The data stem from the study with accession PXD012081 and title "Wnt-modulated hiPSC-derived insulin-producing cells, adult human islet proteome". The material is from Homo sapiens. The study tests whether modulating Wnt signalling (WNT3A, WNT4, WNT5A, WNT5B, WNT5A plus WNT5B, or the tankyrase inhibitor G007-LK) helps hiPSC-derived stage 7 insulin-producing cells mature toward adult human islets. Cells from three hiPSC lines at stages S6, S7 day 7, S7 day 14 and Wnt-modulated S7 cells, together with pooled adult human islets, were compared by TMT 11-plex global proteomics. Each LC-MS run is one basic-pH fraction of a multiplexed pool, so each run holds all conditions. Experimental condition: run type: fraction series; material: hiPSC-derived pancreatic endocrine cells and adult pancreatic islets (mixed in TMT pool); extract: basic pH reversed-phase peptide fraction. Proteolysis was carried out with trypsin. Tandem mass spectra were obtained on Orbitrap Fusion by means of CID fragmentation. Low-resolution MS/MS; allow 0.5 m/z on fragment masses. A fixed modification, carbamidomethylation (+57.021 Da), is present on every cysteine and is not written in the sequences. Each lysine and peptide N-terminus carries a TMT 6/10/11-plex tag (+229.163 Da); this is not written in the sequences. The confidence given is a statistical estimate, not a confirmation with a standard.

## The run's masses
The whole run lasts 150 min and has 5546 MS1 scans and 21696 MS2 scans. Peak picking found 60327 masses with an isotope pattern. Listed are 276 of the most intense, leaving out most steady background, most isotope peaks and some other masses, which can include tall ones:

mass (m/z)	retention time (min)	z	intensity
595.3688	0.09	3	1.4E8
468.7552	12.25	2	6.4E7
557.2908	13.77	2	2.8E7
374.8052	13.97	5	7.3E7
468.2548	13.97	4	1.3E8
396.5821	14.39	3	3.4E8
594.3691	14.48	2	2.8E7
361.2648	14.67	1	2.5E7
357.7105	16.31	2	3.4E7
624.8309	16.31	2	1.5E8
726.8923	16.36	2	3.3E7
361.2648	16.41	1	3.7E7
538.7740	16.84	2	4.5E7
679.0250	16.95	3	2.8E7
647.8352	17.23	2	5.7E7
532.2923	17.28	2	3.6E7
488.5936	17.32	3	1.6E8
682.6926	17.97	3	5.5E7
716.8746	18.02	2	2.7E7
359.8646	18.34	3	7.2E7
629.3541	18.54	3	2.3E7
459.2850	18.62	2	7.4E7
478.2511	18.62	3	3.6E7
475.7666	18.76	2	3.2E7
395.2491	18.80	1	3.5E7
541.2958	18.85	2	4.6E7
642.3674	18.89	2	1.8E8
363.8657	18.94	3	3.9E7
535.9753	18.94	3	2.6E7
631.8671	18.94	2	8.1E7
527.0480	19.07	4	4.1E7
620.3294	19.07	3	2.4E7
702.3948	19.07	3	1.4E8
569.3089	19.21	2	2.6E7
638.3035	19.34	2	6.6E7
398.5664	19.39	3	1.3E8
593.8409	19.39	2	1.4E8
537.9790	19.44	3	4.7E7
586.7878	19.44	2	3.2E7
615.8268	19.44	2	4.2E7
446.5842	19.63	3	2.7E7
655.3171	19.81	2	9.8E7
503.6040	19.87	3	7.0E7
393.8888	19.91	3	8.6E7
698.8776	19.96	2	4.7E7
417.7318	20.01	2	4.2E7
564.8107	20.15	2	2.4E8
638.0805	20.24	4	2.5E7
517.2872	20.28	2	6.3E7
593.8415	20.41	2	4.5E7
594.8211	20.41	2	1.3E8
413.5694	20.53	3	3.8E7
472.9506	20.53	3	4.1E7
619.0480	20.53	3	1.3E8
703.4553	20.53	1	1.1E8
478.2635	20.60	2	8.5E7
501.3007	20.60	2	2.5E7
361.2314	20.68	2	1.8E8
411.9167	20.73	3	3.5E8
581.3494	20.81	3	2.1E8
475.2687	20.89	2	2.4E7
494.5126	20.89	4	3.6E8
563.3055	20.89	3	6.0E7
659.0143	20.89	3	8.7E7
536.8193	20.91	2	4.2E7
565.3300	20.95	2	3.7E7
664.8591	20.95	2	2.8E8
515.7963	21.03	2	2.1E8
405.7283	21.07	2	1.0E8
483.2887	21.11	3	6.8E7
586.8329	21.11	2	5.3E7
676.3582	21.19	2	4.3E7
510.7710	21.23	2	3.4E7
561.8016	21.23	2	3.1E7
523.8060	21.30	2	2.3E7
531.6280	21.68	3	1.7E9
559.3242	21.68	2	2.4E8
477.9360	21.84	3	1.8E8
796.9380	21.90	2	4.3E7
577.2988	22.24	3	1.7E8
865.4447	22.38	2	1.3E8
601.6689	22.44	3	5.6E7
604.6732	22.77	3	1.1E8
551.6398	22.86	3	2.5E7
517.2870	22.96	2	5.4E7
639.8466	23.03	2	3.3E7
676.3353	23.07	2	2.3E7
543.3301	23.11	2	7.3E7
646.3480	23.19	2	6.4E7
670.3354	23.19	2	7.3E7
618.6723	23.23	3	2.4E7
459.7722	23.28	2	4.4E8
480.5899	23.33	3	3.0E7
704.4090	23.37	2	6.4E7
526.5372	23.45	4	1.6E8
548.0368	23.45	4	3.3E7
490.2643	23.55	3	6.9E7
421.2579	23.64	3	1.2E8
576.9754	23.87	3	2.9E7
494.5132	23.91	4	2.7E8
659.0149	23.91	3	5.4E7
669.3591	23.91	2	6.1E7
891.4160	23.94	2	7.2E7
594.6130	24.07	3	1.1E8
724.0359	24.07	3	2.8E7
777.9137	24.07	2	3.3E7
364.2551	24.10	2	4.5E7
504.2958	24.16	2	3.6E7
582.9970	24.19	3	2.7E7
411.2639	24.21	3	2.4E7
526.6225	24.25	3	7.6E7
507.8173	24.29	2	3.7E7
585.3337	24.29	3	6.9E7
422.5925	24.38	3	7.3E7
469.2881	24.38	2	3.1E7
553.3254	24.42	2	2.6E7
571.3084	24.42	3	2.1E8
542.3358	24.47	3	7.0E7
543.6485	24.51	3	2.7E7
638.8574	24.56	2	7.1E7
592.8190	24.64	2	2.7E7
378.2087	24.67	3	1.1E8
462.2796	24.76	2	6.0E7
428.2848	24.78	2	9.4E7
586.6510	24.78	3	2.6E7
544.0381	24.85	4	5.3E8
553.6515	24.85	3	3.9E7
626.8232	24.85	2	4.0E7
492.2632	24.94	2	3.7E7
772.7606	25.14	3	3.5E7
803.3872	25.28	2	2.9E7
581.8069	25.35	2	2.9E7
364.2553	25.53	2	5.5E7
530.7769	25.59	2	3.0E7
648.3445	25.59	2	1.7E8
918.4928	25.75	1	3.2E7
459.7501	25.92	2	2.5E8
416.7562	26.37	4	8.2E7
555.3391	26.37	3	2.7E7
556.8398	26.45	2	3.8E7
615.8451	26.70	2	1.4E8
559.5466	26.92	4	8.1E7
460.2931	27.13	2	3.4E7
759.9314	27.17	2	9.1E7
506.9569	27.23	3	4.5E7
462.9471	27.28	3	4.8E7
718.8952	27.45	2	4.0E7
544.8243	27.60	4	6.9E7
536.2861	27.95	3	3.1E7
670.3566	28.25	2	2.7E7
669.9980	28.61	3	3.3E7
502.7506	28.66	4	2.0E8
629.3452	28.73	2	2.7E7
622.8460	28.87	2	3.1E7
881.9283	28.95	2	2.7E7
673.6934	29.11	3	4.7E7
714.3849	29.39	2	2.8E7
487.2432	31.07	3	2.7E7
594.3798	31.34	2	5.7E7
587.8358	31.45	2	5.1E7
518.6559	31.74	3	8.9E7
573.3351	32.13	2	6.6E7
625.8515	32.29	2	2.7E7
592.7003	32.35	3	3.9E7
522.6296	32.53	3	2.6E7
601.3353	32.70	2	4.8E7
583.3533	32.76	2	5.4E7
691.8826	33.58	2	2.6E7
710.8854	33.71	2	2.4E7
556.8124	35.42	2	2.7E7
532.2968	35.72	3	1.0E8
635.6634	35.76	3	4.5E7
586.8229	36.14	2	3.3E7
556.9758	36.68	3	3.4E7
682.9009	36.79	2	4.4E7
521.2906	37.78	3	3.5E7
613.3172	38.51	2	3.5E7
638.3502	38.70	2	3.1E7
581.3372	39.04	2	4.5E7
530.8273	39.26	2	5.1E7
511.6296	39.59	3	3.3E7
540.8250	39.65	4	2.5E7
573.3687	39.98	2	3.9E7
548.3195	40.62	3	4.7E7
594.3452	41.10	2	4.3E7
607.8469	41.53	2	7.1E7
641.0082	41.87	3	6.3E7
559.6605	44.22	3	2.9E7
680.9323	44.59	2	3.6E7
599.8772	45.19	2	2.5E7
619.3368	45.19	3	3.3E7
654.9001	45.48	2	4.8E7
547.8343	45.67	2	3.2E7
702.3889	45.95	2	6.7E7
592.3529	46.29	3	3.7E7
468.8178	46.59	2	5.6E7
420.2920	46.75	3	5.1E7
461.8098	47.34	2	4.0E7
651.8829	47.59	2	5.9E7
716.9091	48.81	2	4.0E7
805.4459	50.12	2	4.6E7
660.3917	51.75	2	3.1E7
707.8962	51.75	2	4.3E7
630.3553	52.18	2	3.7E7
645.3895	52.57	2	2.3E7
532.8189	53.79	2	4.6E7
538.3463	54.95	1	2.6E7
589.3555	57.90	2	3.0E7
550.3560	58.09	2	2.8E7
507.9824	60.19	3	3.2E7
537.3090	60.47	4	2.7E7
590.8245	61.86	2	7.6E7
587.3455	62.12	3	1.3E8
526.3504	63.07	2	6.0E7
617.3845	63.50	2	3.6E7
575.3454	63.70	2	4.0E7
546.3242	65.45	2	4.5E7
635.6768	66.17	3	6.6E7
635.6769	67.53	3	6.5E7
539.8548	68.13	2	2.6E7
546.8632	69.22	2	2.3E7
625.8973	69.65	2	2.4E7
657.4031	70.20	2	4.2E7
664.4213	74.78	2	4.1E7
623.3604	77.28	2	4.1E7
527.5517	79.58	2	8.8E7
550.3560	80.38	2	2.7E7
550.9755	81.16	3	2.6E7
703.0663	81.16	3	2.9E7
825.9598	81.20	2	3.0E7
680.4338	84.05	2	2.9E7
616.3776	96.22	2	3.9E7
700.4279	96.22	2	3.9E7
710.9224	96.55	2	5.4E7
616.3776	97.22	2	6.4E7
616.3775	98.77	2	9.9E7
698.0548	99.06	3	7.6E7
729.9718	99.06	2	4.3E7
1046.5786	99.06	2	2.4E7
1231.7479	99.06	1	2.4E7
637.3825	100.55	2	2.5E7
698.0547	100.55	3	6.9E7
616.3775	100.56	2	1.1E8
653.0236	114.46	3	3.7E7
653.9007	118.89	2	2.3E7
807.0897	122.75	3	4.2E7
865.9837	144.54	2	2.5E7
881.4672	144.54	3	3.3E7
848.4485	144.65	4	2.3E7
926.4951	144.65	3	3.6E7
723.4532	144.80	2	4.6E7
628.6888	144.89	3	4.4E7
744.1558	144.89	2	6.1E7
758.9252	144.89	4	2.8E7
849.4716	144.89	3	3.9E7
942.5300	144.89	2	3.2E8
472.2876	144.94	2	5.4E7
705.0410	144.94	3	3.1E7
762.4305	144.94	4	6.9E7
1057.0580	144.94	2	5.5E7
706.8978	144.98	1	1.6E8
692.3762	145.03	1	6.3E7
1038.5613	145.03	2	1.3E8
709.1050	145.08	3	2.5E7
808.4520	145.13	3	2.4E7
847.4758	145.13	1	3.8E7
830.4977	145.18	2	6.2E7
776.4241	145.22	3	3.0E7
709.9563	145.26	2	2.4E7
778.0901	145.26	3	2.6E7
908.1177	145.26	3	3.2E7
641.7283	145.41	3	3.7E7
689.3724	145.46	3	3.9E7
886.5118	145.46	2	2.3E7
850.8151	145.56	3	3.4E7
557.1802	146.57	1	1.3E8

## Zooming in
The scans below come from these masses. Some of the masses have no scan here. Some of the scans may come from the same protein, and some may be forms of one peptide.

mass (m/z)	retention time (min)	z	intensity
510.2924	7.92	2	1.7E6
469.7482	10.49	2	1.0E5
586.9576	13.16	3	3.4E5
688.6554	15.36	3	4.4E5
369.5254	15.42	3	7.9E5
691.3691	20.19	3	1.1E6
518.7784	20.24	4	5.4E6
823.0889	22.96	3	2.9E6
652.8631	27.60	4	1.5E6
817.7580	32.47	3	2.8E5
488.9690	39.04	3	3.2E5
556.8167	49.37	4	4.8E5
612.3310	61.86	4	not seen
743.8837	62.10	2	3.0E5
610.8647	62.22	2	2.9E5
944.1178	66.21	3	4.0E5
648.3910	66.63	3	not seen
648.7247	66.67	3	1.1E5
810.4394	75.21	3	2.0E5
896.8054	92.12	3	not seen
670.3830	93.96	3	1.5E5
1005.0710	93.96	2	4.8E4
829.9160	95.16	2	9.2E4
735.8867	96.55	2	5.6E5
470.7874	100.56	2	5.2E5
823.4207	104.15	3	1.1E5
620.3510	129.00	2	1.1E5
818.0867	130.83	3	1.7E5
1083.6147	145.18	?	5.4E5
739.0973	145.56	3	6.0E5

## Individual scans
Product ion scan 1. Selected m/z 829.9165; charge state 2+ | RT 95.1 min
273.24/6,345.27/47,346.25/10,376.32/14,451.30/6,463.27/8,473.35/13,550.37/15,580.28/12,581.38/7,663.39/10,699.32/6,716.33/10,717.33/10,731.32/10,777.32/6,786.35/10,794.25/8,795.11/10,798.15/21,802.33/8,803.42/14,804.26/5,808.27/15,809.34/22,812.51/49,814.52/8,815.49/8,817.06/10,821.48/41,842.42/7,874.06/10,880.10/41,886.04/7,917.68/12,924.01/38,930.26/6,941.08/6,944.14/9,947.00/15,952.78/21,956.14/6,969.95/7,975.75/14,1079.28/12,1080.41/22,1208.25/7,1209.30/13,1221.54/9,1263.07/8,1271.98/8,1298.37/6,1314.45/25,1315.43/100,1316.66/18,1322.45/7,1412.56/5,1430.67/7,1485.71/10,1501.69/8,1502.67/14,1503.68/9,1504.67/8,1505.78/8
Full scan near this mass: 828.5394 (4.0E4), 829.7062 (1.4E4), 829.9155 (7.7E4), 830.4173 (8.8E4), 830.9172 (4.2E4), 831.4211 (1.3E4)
Annotated peaks: 451.30 -> y3; 580.28 -> y4; 1314.45 -> y11; 345.27 -> b1; 716.33 -> b5; 803.42 -> b6; 1079.28 -> b8; 463.27 -> y7-18^2+; 699.32 -> b5-17; 786.35 -> b6-17; 804.26 -> b6 isotope
Top hit: N(deam)NSGLSFEELYR (0.25); alternatively anything else (0.75)
From: Cullin-3 (CUL3, Q13618), if the peptide is right

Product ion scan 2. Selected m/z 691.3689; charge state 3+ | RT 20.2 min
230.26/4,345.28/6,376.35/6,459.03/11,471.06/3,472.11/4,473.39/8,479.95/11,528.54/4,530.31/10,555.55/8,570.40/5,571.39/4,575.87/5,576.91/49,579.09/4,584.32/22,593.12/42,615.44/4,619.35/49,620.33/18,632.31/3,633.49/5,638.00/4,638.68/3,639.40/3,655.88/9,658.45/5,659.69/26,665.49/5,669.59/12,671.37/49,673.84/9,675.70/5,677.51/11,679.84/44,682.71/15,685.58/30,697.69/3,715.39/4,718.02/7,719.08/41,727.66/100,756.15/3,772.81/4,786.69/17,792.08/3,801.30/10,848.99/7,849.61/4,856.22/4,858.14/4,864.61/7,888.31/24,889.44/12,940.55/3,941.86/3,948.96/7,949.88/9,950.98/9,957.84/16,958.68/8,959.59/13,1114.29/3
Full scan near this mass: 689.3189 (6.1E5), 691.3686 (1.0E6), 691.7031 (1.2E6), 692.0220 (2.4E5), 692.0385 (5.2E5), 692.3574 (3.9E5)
Annotated peaks: 376.35 -> y1; 619.35 -> y4; 888.31 -> y7; 786.69 -> y13^2+; 864.61 -> y14^2+; 576.91 -> y14^3+; 345.28 -> b1; 479.95 -> b6^2+; 528.54 -> b7^2+; 593.12 -> b8^2+; 727.66 -> b11^2+; 756.15 -> b12^2+; 848.99 -> b14^2+; 940.55 -> b6-18; 530.31 -> a3; 473.39 -> a2 or y11^3+; 685.58 -> precursor-18^3+; 620.33 -> y4 isotope; 889.44 -> y7 isotope
Top hit: DRGPFRPEPGDGGEK (0.99)
From: YLP motif-containing protein 1 (YLPM1, P49750)

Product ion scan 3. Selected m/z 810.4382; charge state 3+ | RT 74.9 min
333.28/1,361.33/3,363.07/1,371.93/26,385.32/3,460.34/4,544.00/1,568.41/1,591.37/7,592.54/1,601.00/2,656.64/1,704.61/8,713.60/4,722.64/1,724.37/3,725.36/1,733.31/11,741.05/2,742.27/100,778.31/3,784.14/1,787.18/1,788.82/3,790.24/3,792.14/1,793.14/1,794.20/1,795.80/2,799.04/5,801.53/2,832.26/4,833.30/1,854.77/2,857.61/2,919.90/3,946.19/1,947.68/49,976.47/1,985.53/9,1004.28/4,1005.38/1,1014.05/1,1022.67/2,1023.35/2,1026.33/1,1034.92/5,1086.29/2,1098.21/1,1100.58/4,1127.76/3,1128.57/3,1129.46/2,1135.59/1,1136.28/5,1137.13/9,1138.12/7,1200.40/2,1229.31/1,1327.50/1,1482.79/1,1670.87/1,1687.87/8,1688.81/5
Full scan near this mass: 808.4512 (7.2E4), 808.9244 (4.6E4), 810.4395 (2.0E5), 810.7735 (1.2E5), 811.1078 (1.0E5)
Annotated peaks: 385.32 -> y3; 371.93 -> y4^2+; 713.60 -> y11^2+; 919.90 -> y15^2+; 1034.92 -> y17^2+; 361.33 -> b1; 460.34 -> b2; 591.37 -> b3; 832.26 -> b5; 947.68 -> b6; 1687.87 -> b14; 1023.35 -> b15^2+; 1128.57 -> b17^2+; 704.61 -> b4 or y11-18^2+; 733.31 -> y12-18^2+ or y12-17^2+; 742.27 -> y12^2+ or y4; 985.53 -> y7 or y16^2+; 592.54 -> b3 isotope; 833.30 -> b5 isotope; 1688.81 -> b14 isotope
Top hit: MVMIQDGPQNTGADKPLR (0.99)
From: Far upstream element-binding protein 1 (FUBP1, Q96AE4)

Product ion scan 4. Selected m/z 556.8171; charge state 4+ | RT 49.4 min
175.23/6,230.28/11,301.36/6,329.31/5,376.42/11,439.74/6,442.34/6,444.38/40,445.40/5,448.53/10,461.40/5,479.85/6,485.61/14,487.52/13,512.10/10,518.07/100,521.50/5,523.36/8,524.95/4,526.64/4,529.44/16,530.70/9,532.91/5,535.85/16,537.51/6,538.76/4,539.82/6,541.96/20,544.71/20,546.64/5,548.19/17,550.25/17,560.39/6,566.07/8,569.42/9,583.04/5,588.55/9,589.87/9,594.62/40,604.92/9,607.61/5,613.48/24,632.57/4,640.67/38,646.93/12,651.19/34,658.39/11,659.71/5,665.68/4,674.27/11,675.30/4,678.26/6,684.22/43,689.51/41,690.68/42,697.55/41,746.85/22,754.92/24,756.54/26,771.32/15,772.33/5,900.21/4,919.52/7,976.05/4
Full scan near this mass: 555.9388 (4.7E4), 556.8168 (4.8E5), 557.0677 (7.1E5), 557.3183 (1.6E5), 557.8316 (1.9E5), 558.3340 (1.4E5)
Annotated peaks: 175.23 -> y1; 529.44 -> y5; 658.39 -> y6; 771.32 -> y7; 518.07 -> y11^3+; 329.31 -> b1; 444.38 -> b2; 674.27 -> b4; 485.61 -> b8^3+; 566.07 -> b10^3+; 589.87 -> b11^3+; 919.52 -> b12^2+; 613.48 -> b12^3+; 976.05 -> b13^2+; 651.19 -> b13^3+; 684.22 -> b14^3+; 301.36 -> a1; 594.62 -> y13^3+ or b6^2+; 445.40 -> b2 isotope; 675.30 -> b4 isotope; 772.33 -> y7 isotope
Top hit: VDDDRKHEIEAAIVR (0.99)
From: Cullin-3 (CUL3, Q13618)

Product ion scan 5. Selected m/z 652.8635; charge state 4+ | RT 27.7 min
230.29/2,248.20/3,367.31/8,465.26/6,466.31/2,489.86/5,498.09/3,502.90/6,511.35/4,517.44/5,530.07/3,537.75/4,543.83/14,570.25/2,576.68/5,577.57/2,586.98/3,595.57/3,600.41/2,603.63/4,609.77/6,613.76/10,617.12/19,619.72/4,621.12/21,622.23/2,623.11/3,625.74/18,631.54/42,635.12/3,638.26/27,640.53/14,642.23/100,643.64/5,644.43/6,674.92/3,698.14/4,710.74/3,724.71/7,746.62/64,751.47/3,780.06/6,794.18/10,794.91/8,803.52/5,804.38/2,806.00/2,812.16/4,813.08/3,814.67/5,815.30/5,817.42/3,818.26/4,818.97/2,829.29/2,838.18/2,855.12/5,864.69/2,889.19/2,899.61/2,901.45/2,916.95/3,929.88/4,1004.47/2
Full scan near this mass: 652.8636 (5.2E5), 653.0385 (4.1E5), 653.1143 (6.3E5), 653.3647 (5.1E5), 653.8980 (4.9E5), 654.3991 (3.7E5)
Annotated peaks: 751.47 -> y4; 640.53 -> y10^2+; 746.62 -> y12^2+; 794.91 -> y13^2+; 631.54 -> y10-18^2+
Top hit: IMTRMGTPVLEAVGDGEFVK (0.40); alternatively anything else (0.60)
From: Phosphoenolpyruvate carboxykinase, cytosolic [GTP] (PCK1, P35558), if the peptide is right

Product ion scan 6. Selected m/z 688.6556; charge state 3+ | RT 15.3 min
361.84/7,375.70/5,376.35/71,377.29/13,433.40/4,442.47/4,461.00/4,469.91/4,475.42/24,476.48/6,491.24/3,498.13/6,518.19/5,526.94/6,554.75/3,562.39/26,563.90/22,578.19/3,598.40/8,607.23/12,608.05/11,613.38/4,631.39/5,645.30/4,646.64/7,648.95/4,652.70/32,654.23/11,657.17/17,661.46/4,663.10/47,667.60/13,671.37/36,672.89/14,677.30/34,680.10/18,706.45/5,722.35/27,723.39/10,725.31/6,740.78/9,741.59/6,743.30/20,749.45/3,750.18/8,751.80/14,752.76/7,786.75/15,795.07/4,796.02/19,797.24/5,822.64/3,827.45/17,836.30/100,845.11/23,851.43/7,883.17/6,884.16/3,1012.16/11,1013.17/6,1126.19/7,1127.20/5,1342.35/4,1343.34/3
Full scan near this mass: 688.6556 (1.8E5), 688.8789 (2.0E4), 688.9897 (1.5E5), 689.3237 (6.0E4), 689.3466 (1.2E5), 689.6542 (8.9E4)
Annotated peaks: 376.35 -> y1; 475.42 -> y2; 562.39 -> y3; 722.35 -> y4; 361.84 -> y4^2+; 851.43 -> y5; 469.91 -> y6^2+; 526.94 -> y7^2+; 491.24 -> b2; 578.19 -> b3; 725.31 -> b4; 883.17 -> b6; 1012.16 -> b7; 563.90 -> b8^2+; 607.23 -> b9^2+; 1342.35 -> b10; 671.37 -> b10^2+; 751.80 -> b11^2+; 845.11 -> b13^2+; 554.75 -> b8-18^2+; 598.40 -> b9-18^2+; 663.10 -> b10-18^2+; 836.30 -> b13-18^2+; 377.29 -> y1 isotope; 476.48 -> y2 isotope; 723.39 -> y4 isotope; 884.16 -> b6 isotope; 1013.17 -> b7 isotope; 1343.34 -> b10 isotope
Top hit: CTSM(ox)ASENSECSVK (0.99)
From: Colipase (CLPS, P04118)

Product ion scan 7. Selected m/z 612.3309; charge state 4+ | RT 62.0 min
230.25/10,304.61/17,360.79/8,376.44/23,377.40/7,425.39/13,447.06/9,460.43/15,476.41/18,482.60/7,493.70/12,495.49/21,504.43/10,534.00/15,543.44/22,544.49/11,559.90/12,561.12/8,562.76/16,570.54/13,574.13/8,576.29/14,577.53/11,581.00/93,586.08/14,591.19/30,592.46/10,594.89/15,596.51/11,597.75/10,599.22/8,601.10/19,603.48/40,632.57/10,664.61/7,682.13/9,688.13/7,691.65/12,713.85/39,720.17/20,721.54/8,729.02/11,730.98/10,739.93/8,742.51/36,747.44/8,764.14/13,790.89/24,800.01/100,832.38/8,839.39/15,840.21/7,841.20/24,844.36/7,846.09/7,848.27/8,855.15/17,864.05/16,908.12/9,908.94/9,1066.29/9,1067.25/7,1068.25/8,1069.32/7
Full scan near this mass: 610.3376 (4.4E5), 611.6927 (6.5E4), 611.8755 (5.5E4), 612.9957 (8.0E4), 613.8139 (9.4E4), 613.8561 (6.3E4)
Annotated peaks: 742.51 -> y4; 601.10 -> y9^2+; 713.85 -> y11^2+; 576.29 -> y14^3+; 476.41 -> b2; 848.27 -> b5; 730.98 -> b11^2+
Top hit: M(ox)VMIQDGPQNTGADKPLR picked at isotope +1 (0.90); alternatively MVM(ox)IQDGPQNTGADKPLR picked at isotope +1 (0.10)
From: Far upstream element-binding protein 1 (FUBP1, Q96AE4)

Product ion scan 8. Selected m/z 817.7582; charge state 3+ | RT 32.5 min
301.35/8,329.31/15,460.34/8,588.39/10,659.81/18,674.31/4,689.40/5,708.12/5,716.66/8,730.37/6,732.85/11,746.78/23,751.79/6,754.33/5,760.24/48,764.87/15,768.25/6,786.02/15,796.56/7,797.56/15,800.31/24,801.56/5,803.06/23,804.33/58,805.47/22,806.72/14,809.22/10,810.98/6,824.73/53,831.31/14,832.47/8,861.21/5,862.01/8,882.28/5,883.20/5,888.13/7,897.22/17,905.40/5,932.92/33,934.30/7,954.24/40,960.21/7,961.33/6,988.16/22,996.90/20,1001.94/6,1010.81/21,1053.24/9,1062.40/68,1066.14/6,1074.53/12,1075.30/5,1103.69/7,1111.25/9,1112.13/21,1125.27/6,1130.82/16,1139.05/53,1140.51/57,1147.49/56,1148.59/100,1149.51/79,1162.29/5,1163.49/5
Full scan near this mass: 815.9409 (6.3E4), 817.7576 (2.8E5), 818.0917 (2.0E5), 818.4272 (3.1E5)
Annotated peaks: 730.37 -> y6; 831.31 -> y7; 659.81 -> y9^2+; 716.66 -> y10^2+; 760.24 -> y11^2+; 824.73 -> y12^2+; 882.28 -> y13^2+; 932.92 -> y14^2+; 996.90 -> y15^2+; 1062.40 -> y16^2+; 329.31 -> b1; 460.34 -> b2; 588.39 -> b3; 689.40 -> b4; 804.33 -> b5; 746.78 -> b9^2+; 810.98 -> b10^2+; 897.22 -> b12^2+; 954.24 -> b13^2+; 1010.81 -> b14^2+; 1074.53 -> b15^2+; 1139.05 -> b16^2+; 1053.24 -> y16-18^2+; 888.13 -> b12-18^2+; 301.35 -> a1; 805.47 -> b5 isotope; 832.47 -> y7 isotope
Top hit: VMQTDESNKETANLQER (0.99)
From: Biorientation of chromosomes in cell division protein 1-like 1 (BOD1L1, Q8NFC6)

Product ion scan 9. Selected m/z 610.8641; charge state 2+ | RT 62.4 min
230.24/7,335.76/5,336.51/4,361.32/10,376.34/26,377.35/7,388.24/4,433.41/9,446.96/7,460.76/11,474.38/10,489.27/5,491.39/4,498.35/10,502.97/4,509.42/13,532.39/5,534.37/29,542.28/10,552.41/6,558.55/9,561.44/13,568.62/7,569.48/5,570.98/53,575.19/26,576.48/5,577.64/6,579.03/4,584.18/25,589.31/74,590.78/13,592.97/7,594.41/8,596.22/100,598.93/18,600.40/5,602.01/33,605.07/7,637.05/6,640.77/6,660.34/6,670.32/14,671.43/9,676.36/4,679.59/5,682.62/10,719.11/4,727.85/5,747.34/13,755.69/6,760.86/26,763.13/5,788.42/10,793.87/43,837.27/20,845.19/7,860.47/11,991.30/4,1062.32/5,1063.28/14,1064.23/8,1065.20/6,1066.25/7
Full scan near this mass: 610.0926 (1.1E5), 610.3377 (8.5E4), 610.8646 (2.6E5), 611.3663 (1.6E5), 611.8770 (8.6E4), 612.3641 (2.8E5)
Annotated peaks: 376.34 -> y1; 433.41 -> y2; 589.31 -> y3; 660.34 -> y4; 747.34 -> y5; 474.38 -> b2; 561.44 -> b3; 788.42 -> b5; 602.01 -> precursor-18^2+
Top hit: M(ox)PSARGK (0.98)
From: Olfactory receptor 7G1 (OR7G1, Q8NGA0) (or a close relative)

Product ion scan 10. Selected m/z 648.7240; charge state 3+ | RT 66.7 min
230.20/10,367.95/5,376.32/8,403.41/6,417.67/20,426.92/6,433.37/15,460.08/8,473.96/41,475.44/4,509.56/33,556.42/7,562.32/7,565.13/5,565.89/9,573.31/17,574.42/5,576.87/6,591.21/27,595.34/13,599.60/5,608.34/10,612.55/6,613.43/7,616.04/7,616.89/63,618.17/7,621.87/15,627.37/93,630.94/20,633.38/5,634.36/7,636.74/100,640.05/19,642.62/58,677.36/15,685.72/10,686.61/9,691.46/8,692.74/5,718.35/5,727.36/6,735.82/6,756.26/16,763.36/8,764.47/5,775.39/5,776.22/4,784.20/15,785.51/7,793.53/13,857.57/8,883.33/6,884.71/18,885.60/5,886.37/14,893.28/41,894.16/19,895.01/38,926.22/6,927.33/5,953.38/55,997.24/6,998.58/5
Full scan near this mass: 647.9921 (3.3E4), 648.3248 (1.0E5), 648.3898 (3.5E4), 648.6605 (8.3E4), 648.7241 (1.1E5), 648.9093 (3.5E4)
Annotated peaks: 376.32 -> y1; 433.37 -> y2; 562.32 -> y3; 763.36 -> y5; 784.20 -> y10^2+; 417.67 -> b3^2+; 473.96 -> b4^2+; 509.56 -> b5^2+; 591.21 -> b6^2+; 691.46 -> b8^2+; 756.26 -> b9^2+; 642.62 -> precursor-18^3+; 764.47 -> y5 isotope
Top hit: FKVIAYNSEGK picked at isotope +1 (0.98)
From: Fibronectin type-III domain-containing protein 3A (FNDC3A, Q9Y2H6)

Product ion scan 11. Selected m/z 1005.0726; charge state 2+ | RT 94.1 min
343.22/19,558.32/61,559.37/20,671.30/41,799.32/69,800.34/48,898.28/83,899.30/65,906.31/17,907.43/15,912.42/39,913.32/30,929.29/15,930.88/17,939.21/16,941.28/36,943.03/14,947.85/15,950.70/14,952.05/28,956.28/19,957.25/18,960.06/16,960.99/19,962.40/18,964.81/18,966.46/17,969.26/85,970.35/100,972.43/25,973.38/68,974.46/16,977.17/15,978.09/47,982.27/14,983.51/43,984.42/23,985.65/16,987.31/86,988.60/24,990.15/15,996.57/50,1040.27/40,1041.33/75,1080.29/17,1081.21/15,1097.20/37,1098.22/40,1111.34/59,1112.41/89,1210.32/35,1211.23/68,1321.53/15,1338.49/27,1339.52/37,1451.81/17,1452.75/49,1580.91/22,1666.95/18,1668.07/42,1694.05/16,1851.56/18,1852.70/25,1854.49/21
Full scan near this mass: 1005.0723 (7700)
Annotated peaks: 343.22 -> y3; 898.28 -> y9; 969.26 -> y10; 1097.20 -> y11; 1210.32 -> y12; 1338.49 -> y13; 1451.81 -> y14; 558.32 -> b3; 671.30 -> b4; 799.32 -> b5; 912.42 -> b6; 1040.27 -> b7; 1111.34 -> b8; 1666.95 -> b14; 1080.29 -> y11-17; 1321.53 -> y13-17; 559.37 -> b3 isotope
Top hit: SLQLQLQAPSGNTVPAR (0.90)
From: AP-1 complex subunit gamma-like 2 (AP1G2, O75843)

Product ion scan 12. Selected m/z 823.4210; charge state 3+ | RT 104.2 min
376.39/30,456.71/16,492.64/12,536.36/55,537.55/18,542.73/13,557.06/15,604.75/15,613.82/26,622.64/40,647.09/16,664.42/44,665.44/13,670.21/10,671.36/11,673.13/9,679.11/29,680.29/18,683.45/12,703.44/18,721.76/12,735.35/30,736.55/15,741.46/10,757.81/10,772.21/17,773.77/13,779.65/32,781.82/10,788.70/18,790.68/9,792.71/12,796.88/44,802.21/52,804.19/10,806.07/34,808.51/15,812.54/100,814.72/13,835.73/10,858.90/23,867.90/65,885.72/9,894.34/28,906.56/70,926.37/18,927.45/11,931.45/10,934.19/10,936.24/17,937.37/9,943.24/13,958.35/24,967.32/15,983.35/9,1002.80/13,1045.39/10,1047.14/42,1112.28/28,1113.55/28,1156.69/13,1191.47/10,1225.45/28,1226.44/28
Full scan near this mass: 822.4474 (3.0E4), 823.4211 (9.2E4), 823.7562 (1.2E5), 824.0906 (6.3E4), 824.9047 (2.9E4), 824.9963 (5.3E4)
Annotated peaks: 376.39 -> y1; 536.36 -> y2; 664.42 -> y3; 735.35 -> y4; 622.64 -> y8^2+; 679.11 -> y9^2+; 772.21 -> y11^2+; 683.45 -> b4; 812.54 -> b5; 926.37 -> b6; 557.06 -> b8^2+; 867.90 -> b13^2+; 1047.14 -> b16^2+; 537.55 -> y2 isotope; 927.45 -> b6 isotope
Top hit: IINLENGELCM(ox)NSAQCK (0.90)
From: Colipase (CLPS, P04118)

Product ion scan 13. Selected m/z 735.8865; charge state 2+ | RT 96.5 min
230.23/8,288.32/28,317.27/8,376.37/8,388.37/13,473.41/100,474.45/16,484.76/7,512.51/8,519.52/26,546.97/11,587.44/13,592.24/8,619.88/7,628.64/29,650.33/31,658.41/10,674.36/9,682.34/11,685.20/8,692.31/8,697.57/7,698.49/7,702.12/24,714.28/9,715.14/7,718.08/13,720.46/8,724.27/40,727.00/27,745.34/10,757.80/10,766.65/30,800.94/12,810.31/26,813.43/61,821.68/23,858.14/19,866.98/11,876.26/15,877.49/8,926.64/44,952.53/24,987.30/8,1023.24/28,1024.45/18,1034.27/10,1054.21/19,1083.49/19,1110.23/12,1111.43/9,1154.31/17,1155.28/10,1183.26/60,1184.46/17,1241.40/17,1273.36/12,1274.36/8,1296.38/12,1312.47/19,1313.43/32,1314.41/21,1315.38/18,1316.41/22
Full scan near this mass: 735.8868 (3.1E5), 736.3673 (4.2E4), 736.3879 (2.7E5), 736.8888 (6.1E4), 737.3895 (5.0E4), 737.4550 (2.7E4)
Annotated peaks: 288.32 -> y2; 658.41 -> y5; 821.68 -> y6; 952.53 -> y7; 1083.49 -> y8; 317.27 -> b1; 388.37 -> b2; 519.52 -> b3; 650.33 -> b4; 813.43 -> b5; 926.64 -> b6; 727.00 -> precursor-18^2+
Top hit: SAMMYIQELR (0.99)
From: Protein diaphanous homolog 1 (DIAPH1, O60610)

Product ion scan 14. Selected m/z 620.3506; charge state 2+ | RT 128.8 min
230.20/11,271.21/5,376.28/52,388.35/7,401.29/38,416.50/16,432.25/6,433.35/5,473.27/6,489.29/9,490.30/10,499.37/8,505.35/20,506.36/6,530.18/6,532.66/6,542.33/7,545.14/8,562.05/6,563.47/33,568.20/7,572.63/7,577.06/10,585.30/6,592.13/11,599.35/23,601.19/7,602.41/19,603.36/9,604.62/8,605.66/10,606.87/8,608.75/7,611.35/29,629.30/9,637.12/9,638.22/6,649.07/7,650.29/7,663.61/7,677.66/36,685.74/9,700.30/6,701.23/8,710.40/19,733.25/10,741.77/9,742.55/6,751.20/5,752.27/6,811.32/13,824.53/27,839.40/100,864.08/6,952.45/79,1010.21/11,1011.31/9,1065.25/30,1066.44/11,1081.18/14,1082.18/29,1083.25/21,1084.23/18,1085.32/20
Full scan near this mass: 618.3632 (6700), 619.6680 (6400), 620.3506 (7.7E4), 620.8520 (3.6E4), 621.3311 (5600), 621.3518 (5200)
Annotated peaks: 401.29 -> y3; 677.66 -> y5; 824.53 -> y6; 416.50 -> b2; 563.47 -> b3; 710.40 -> b4; 839.40 -> b5; 952.45 -> b6; 271.21 -> y2-17; 545.14 -> b3-18; 388.35 -> a2; 611.35 -> precursor-18^2+
Top hit: GEFFELIR (0.99)
From: cGMP-specific 3',5'-cyclic phosphodiesterase (PDE5A, O76074)

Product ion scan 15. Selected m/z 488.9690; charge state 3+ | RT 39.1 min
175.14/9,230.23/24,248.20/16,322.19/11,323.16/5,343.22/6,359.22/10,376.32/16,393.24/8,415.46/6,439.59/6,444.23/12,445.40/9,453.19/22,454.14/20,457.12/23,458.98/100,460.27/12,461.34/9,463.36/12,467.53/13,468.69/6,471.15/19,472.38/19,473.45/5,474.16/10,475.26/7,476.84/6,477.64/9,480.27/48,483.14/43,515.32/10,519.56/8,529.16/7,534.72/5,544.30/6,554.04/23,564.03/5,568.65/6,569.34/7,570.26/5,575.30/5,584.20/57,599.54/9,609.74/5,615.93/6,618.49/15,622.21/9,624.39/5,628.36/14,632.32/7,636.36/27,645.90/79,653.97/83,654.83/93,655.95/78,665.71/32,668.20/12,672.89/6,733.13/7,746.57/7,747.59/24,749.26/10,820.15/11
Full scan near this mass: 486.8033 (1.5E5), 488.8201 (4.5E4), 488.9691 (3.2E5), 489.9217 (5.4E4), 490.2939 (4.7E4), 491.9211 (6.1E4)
Annotated peaks: 175.14 -> y1; 415.46 -> y5^2+; 472.38 -> y6^2+; 554.04 -> y7^2+; 359.22 -> b1; 636.36 -> b3; 749.26 -> b4; 467.53 -> b6^2+; 645.90 -> b7^2+; 515.32 -> y2-17; 628.36 -> y3-17; 483.14 -> precursor-18^3+
Top hit: EYNLALKR (0.95)
From: Leucine-rich repeat-containing protein 41 (LRRC41, Q15345)

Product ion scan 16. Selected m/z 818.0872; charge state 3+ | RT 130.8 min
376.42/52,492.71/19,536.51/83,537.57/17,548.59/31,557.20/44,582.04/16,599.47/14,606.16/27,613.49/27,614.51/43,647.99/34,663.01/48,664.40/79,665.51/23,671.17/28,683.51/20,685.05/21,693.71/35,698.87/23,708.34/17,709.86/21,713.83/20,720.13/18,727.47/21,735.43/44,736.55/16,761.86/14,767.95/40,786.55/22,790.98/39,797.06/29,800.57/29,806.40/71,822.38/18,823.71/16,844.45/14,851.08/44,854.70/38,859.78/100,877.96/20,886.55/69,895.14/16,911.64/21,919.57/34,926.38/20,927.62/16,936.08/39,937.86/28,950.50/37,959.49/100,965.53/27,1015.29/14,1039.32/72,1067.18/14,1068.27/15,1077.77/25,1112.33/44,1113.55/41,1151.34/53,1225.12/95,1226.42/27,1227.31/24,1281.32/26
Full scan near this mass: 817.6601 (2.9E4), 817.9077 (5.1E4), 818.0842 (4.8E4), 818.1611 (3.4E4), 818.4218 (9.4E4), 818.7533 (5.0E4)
Compared with scan 12, this peptide measures about 16.00 Da lighter. Shared peaks include that scan's b4, b8^2+, y1, y2, y3 and y4. Shifted by that mass, divided by the ion's charge: that scan's b13^2+ to 859.78, b16^2+ to 1039.32, y8^2+ to 614.51, y9^2+ to 671.17.
Annotated peaks: 376.42 -> y1; 536.51 -> y2; 664.40 -> y3; 735.43 -> y4; 822.38 -> y5; 614.51 -> y8^2+; 671.17 -> y9^2+; 683.51 -> b4; 557.20 -> b8^2+; 613.49 -> b9^2+; 693.71 -> b10^2+; 859.78 -> b13^2+; 895.14 -> b14^2+; 1039.32 -> b16^2+; 965.53 -> b7-18; 537.57 -> y2 isotope; 736.55 -> y4 isotope
Top hit: IINLENGELCMNSAQCK (0.99)
From: Colipase (CLPS, P04118)

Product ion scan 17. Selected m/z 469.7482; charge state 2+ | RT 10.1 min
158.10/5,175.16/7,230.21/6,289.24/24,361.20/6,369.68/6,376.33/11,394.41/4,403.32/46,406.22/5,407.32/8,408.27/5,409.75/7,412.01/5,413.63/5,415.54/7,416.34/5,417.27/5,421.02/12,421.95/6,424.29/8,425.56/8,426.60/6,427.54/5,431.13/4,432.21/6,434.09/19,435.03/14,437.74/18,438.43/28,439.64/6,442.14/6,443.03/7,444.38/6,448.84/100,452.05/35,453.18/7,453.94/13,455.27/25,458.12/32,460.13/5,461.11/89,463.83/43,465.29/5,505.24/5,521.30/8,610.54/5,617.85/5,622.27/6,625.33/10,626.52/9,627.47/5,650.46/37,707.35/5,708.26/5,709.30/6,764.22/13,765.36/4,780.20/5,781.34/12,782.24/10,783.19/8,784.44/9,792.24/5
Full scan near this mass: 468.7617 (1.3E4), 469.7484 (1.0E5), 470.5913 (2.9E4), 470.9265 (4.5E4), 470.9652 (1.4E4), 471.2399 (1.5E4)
Annotated peaks: 175.16 -> y1; 289.24 -> y3; 505.24 -> y5; 434.09 -> b2; 521.30 -> b3; 650.46 -> b4; 707.35 -> b5; 764.22 -> b6; 158.10 -> y1-17; 406.22 -> a2; 461.11 -> precursor-18^2+; 765.36 -> b6 isotope
Top hit: GFSEGGR (0.95)
From: Sarcoplasmic/endoplasmic reticulum calcium ATPase regulator ARLN (ARLN, Q8WVX3)

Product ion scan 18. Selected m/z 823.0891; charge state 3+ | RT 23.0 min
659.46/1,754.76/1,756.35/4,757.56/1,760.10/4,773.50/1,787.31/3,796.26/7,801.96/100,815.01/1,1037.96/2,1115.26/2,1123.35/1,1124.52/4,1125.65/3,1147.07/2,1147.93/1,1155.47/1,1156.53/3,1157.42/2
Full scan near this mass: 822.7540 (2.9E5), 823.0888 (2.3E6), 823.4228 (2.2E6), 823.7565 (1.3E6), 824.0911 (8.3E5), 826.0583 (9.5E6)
Annotated peaks: 760.10 -> y11^2+
Top hit: VM(ox)QTDESNKETANLQER (0.90)
From: Biorientation of chromosomes in cell division protein 1-like 1 (BOD1L1, Q8NFC6)

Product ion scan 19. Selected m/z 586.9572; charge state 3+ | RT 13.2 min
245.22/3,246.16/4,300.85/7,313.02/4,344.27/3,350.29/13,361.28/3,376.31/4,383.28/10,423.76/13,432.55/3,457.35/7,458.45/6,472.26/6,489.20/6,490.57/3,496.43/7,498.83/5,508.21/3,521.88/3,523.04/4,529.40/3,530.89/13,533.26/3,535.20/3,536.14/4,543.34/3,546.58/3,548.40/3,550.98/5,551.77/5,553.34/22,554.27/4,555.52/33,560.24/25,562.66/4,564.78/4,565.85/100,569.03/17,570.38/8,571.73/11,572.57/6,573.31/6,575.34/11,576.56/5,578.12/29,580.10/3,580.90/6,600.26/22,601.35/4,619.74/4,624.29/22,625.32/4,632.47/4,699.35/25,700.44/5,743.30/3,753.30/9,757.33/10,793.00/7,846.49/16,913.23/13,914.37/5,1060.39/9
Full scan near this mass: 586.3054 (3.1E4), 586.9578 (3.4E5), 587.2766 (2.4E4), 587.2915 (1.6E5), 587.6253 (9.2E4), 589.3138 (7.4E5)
Annotated peaks: 246.16 -> y2; 383.28 -> y3; 553.34 -> y5; 624.29 -> y6; 753.30 -> y7; 913.23 -> y8; 457.35 -> y8^2+; 1060.39 -> y9; 530.89 -> y9^2+; 344.27 -> b1; 472.26 -> b2; 600.26 -> b3; 699.35 -> b4; 350.29 -> b4^2+; 846.49 -> b5; 757.33 -> b11^2+; 793.00 -> b12^2+; 571.73 -> y10-17^2+ or y10-18^2+; 554.27 -> y5 isotope; 601.35 -> b3 isotope; 625.32 -> y6 isotope; 700.44 -> b4 isotope; 914.37 -> y8 isotope
Top hit: NQQVM(ox)CEAGLHAR (0.99)
From: WD repeat and FYVE domain-containing protein 3 (WDFY3, Q8IZQ1)

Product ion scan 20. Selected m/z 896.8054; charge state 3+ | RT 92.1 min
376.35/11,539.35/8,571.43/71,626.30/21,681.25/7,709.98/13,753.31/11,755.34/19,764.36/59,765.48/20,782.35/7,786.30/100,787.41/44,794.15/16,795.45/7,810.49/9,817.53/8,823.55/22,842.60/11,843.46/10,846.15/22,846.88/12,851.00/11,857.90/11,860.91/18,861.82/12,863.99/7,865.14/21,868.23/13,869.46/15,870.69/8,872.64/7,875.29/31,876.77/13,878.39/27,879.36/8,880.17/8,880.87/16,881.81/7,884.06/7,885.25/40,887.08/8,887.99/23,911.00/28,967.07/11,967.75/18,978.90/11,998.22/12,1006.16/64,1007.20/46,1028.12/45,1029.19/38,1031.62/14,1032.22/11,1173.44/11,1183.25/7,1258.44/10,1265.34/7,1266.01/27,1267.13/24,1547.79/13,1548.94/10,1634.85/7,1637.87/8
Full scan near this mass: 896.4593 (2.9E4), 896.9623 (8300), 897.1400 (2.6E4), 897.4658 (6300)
Annotated peaks: 376.35 -> y1; 539.35 -> y2; 626.30 -> y3; 755.34 -> y4; 1547.79 -> y11; 1173.44 -> y15^2+; 571.43 -> b5^2+; 709.98 -> b7^2+; 753.31 -> b8^2+; 782.35 -> b9^2+; 846.88 -> b10^2+; 911.00 -> b11^2+; 967.75 -> b12^2+; 1032.22 -> b13^2+; 1548.94 -> y11 isotope
Top hit: LYKYDYNSGEELESYK (0.99)
From: Serine-threonine kinase receptor-associated protein (STRAP, Q9Y3F4)

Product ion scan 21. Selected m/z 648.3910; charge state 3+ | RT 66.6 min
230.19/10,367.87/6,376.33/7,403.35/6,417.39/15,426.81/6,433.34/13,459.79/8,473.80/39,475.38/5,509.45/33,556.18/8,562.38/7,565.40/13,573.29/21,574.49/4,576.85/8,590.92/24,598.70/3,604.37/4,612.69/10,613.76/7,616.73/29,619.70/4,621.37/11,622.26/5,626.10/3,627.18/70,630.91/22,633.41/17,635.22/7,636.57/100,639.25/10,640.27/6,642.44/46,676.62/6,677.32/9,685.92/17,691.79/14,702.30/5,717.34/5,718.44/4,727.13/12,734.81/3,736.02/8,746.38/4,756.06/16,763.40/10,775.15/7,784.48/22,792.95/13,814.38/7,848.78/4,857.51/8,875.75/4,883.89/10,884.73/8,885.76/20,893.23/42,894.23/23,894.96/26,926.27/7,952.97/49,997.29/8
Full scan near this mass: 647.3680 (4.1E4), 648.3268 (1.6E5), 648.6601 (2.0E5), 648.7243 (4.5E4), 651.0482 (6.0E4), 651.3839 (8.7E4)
Annotated peaks: 376.33 -> y1; 433.34 -> y2; 562.38 -> y3; 763.40 -> y5; 556.18 -> y8^2+; 367.87 -> b2^2+; 417.39 -> b3^2+; 473.80 -> b4^2+; 509.45 -> b5^2+; 590.92 -> b6^2+; 691.79 -> b8^2+; 756.06 -> b9^2+; 642.44 -> precursor-18^3+
Top hit: FKVIAYNSEGK (0.99)
From: Fibronectin type-III domain-containing protein 3A (FNDC3A, Q9Y2H6)

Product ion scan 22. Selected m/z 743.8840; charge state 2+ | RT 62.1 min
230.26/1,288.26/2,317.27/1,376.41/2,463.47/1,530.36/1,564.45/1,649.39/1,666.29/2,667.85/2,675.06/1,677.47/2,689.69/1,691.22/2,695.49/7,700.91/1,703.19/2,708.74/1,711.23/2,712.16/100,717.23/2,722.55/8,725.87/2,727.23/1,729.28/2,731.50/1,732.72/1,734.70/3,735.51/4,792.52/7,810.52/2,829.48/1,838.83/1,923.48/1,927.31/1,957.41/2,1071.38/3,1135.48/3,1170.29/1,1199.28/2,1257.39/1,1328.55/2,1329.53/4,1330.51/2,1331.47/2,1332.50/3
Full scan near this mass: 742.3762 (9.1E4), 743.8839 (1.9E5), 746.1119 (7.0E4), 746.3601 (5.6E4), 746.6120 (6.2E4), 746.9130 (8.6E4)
Annotated peaks: no assignments
Top hit: SAMM(ox)YIQELR (0.55); alternatively SAM(ox)MYIQELR (0.35)
From: Protein diaphanous homolog 1 (DIAPH1, O60610)

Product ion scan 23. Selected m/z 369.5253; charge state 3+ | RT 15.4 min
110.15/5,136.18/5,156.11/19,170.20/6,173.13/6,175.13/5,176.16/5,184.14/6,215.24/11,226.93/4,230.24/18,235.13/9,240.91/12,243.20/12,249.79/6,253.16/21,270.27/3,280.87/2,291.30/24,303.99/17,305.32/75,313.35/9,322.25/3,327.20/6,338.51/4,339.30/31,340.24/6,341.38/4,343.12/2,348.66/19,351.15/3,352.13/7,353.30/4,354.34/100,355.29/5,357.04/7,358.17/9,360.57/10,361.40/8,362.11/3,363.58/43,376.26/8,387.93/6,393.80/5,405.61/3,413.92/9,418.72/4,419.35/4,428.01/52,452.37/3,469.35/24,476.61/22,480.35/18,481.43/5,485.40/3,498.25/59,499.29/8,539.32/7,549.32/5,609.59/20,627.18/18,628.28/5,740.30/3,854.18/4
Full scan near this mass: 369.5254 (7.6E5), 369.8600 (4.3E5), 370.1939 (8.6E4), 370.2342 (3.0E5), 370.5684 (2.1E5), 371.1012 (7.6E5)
Annotated peaks: 156.11 -> y1; 253.16 -> y2; 498.25 -> y4; 249.79 -> y4^2+; 627.18 -> y5; 480.35 -> b2; 240.91 -> b2^2+; 305.32 -> b3^2+; 428.01 -> b5^2+; 476.61 -> b6^2+; 235.13 -> y2-18; 339.30 -> a1; 452.37 -> a2; 363.58 -> precursor-18^3+; 110.15 -> imm. H; 481.43 -> b2 isotope; 499.29 -> y4 isotope; 628.28 -> y5 isotope
Top hit: HLEMNPH (0.98)
From: ATP-dependent RNA helicase A (DHX9, Q08211)

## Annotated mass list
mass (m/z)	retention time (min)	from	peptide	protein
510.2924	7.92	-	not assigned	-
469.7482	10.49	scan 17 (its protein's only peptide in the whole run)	GFSEGGR	ARLN (rests on one peptide)
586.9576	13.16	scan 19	NQQVM(ox)CEAGLHAR	WDFY3
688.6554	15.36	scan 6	CTSM(ox)ASENSECSVK	CLPS
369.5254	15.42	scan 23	HLEMNPH	DHX9
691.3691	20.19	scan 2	DRGPFRPEPGDGGEK	YLPM1
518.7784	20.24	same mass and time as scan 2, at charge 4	DRGPFRPEPGDGGEK	YLPM1
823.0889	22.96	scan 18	VM(ox)QTDESNKETANLQER	BOD1L1
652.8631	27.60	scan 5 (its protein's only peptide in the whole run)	IMTRMGTPVLEAVGDGEFVK (only a guess)	PCK1, if the peptide is right (rests on one peptide)
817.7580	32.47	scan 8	VMQTDESNKETANLQER	BOD1L1
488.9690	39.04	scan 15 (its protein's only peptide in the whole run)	EYNLALKR	LRRC41 (rests on one peptide)
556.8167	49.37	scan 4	VDDDRKHEIEAAIVR	CUL3
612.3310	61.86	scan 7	M(ox)VMIQDGPQNTGADKPLR picked at isotope +1 (site uncertain)	FUBP1
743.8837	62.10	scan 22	SAMM(ox)YIQELR (site uncertain)	DIAPH1
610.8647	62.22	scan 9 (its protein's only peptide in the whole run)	M(ox)PSARGK	OR7G1 (or a close relative) (rests on one peptide)
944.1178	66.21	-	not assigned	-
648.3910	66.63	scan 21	FKVIAYNSEGK	FNDC3A
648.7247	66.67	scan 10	FKVIAYNSEGK picked at isotope +1	FNDC3A
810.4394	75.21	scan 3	MVMIQDGPQNTGADKPLR	FUBP1
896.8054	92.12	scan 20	LYKYDYNSGEELESYK	STRAP
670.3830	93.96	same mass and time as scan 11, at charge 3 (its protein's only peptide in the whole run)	SLQLQLQAPSGNTVPAR	AP1G2 (rests on one peptide)
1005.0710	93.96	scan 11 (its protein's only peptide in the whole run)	SLQLQLQAPSGNTVPAR	AP1G2 (rests on one peptide)
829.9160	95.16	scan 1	N(deam)NSGLSFEELYR (only a guess)	CUL3, if the peptide is right
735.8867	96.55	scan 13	SAMMYIQELR	DIAPH1
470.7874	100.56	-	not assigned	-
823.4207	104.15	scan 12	IINLENGELCM(ox)NSAQCK	CLPS
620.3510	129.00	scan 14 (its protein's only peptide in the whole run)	GEFFELIR	PDE5A (rests on one peptide)
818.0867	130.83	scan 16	IINLENGELCMNSAQCK	CLPS
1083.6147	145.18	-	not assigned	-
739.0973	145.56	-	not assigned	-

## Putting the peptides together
- Scans 6, 12 and 16: 2 peptides of Colipase (CLPS, P04118). These scans cover residues 25-41 and 56-69 of its 112 residues.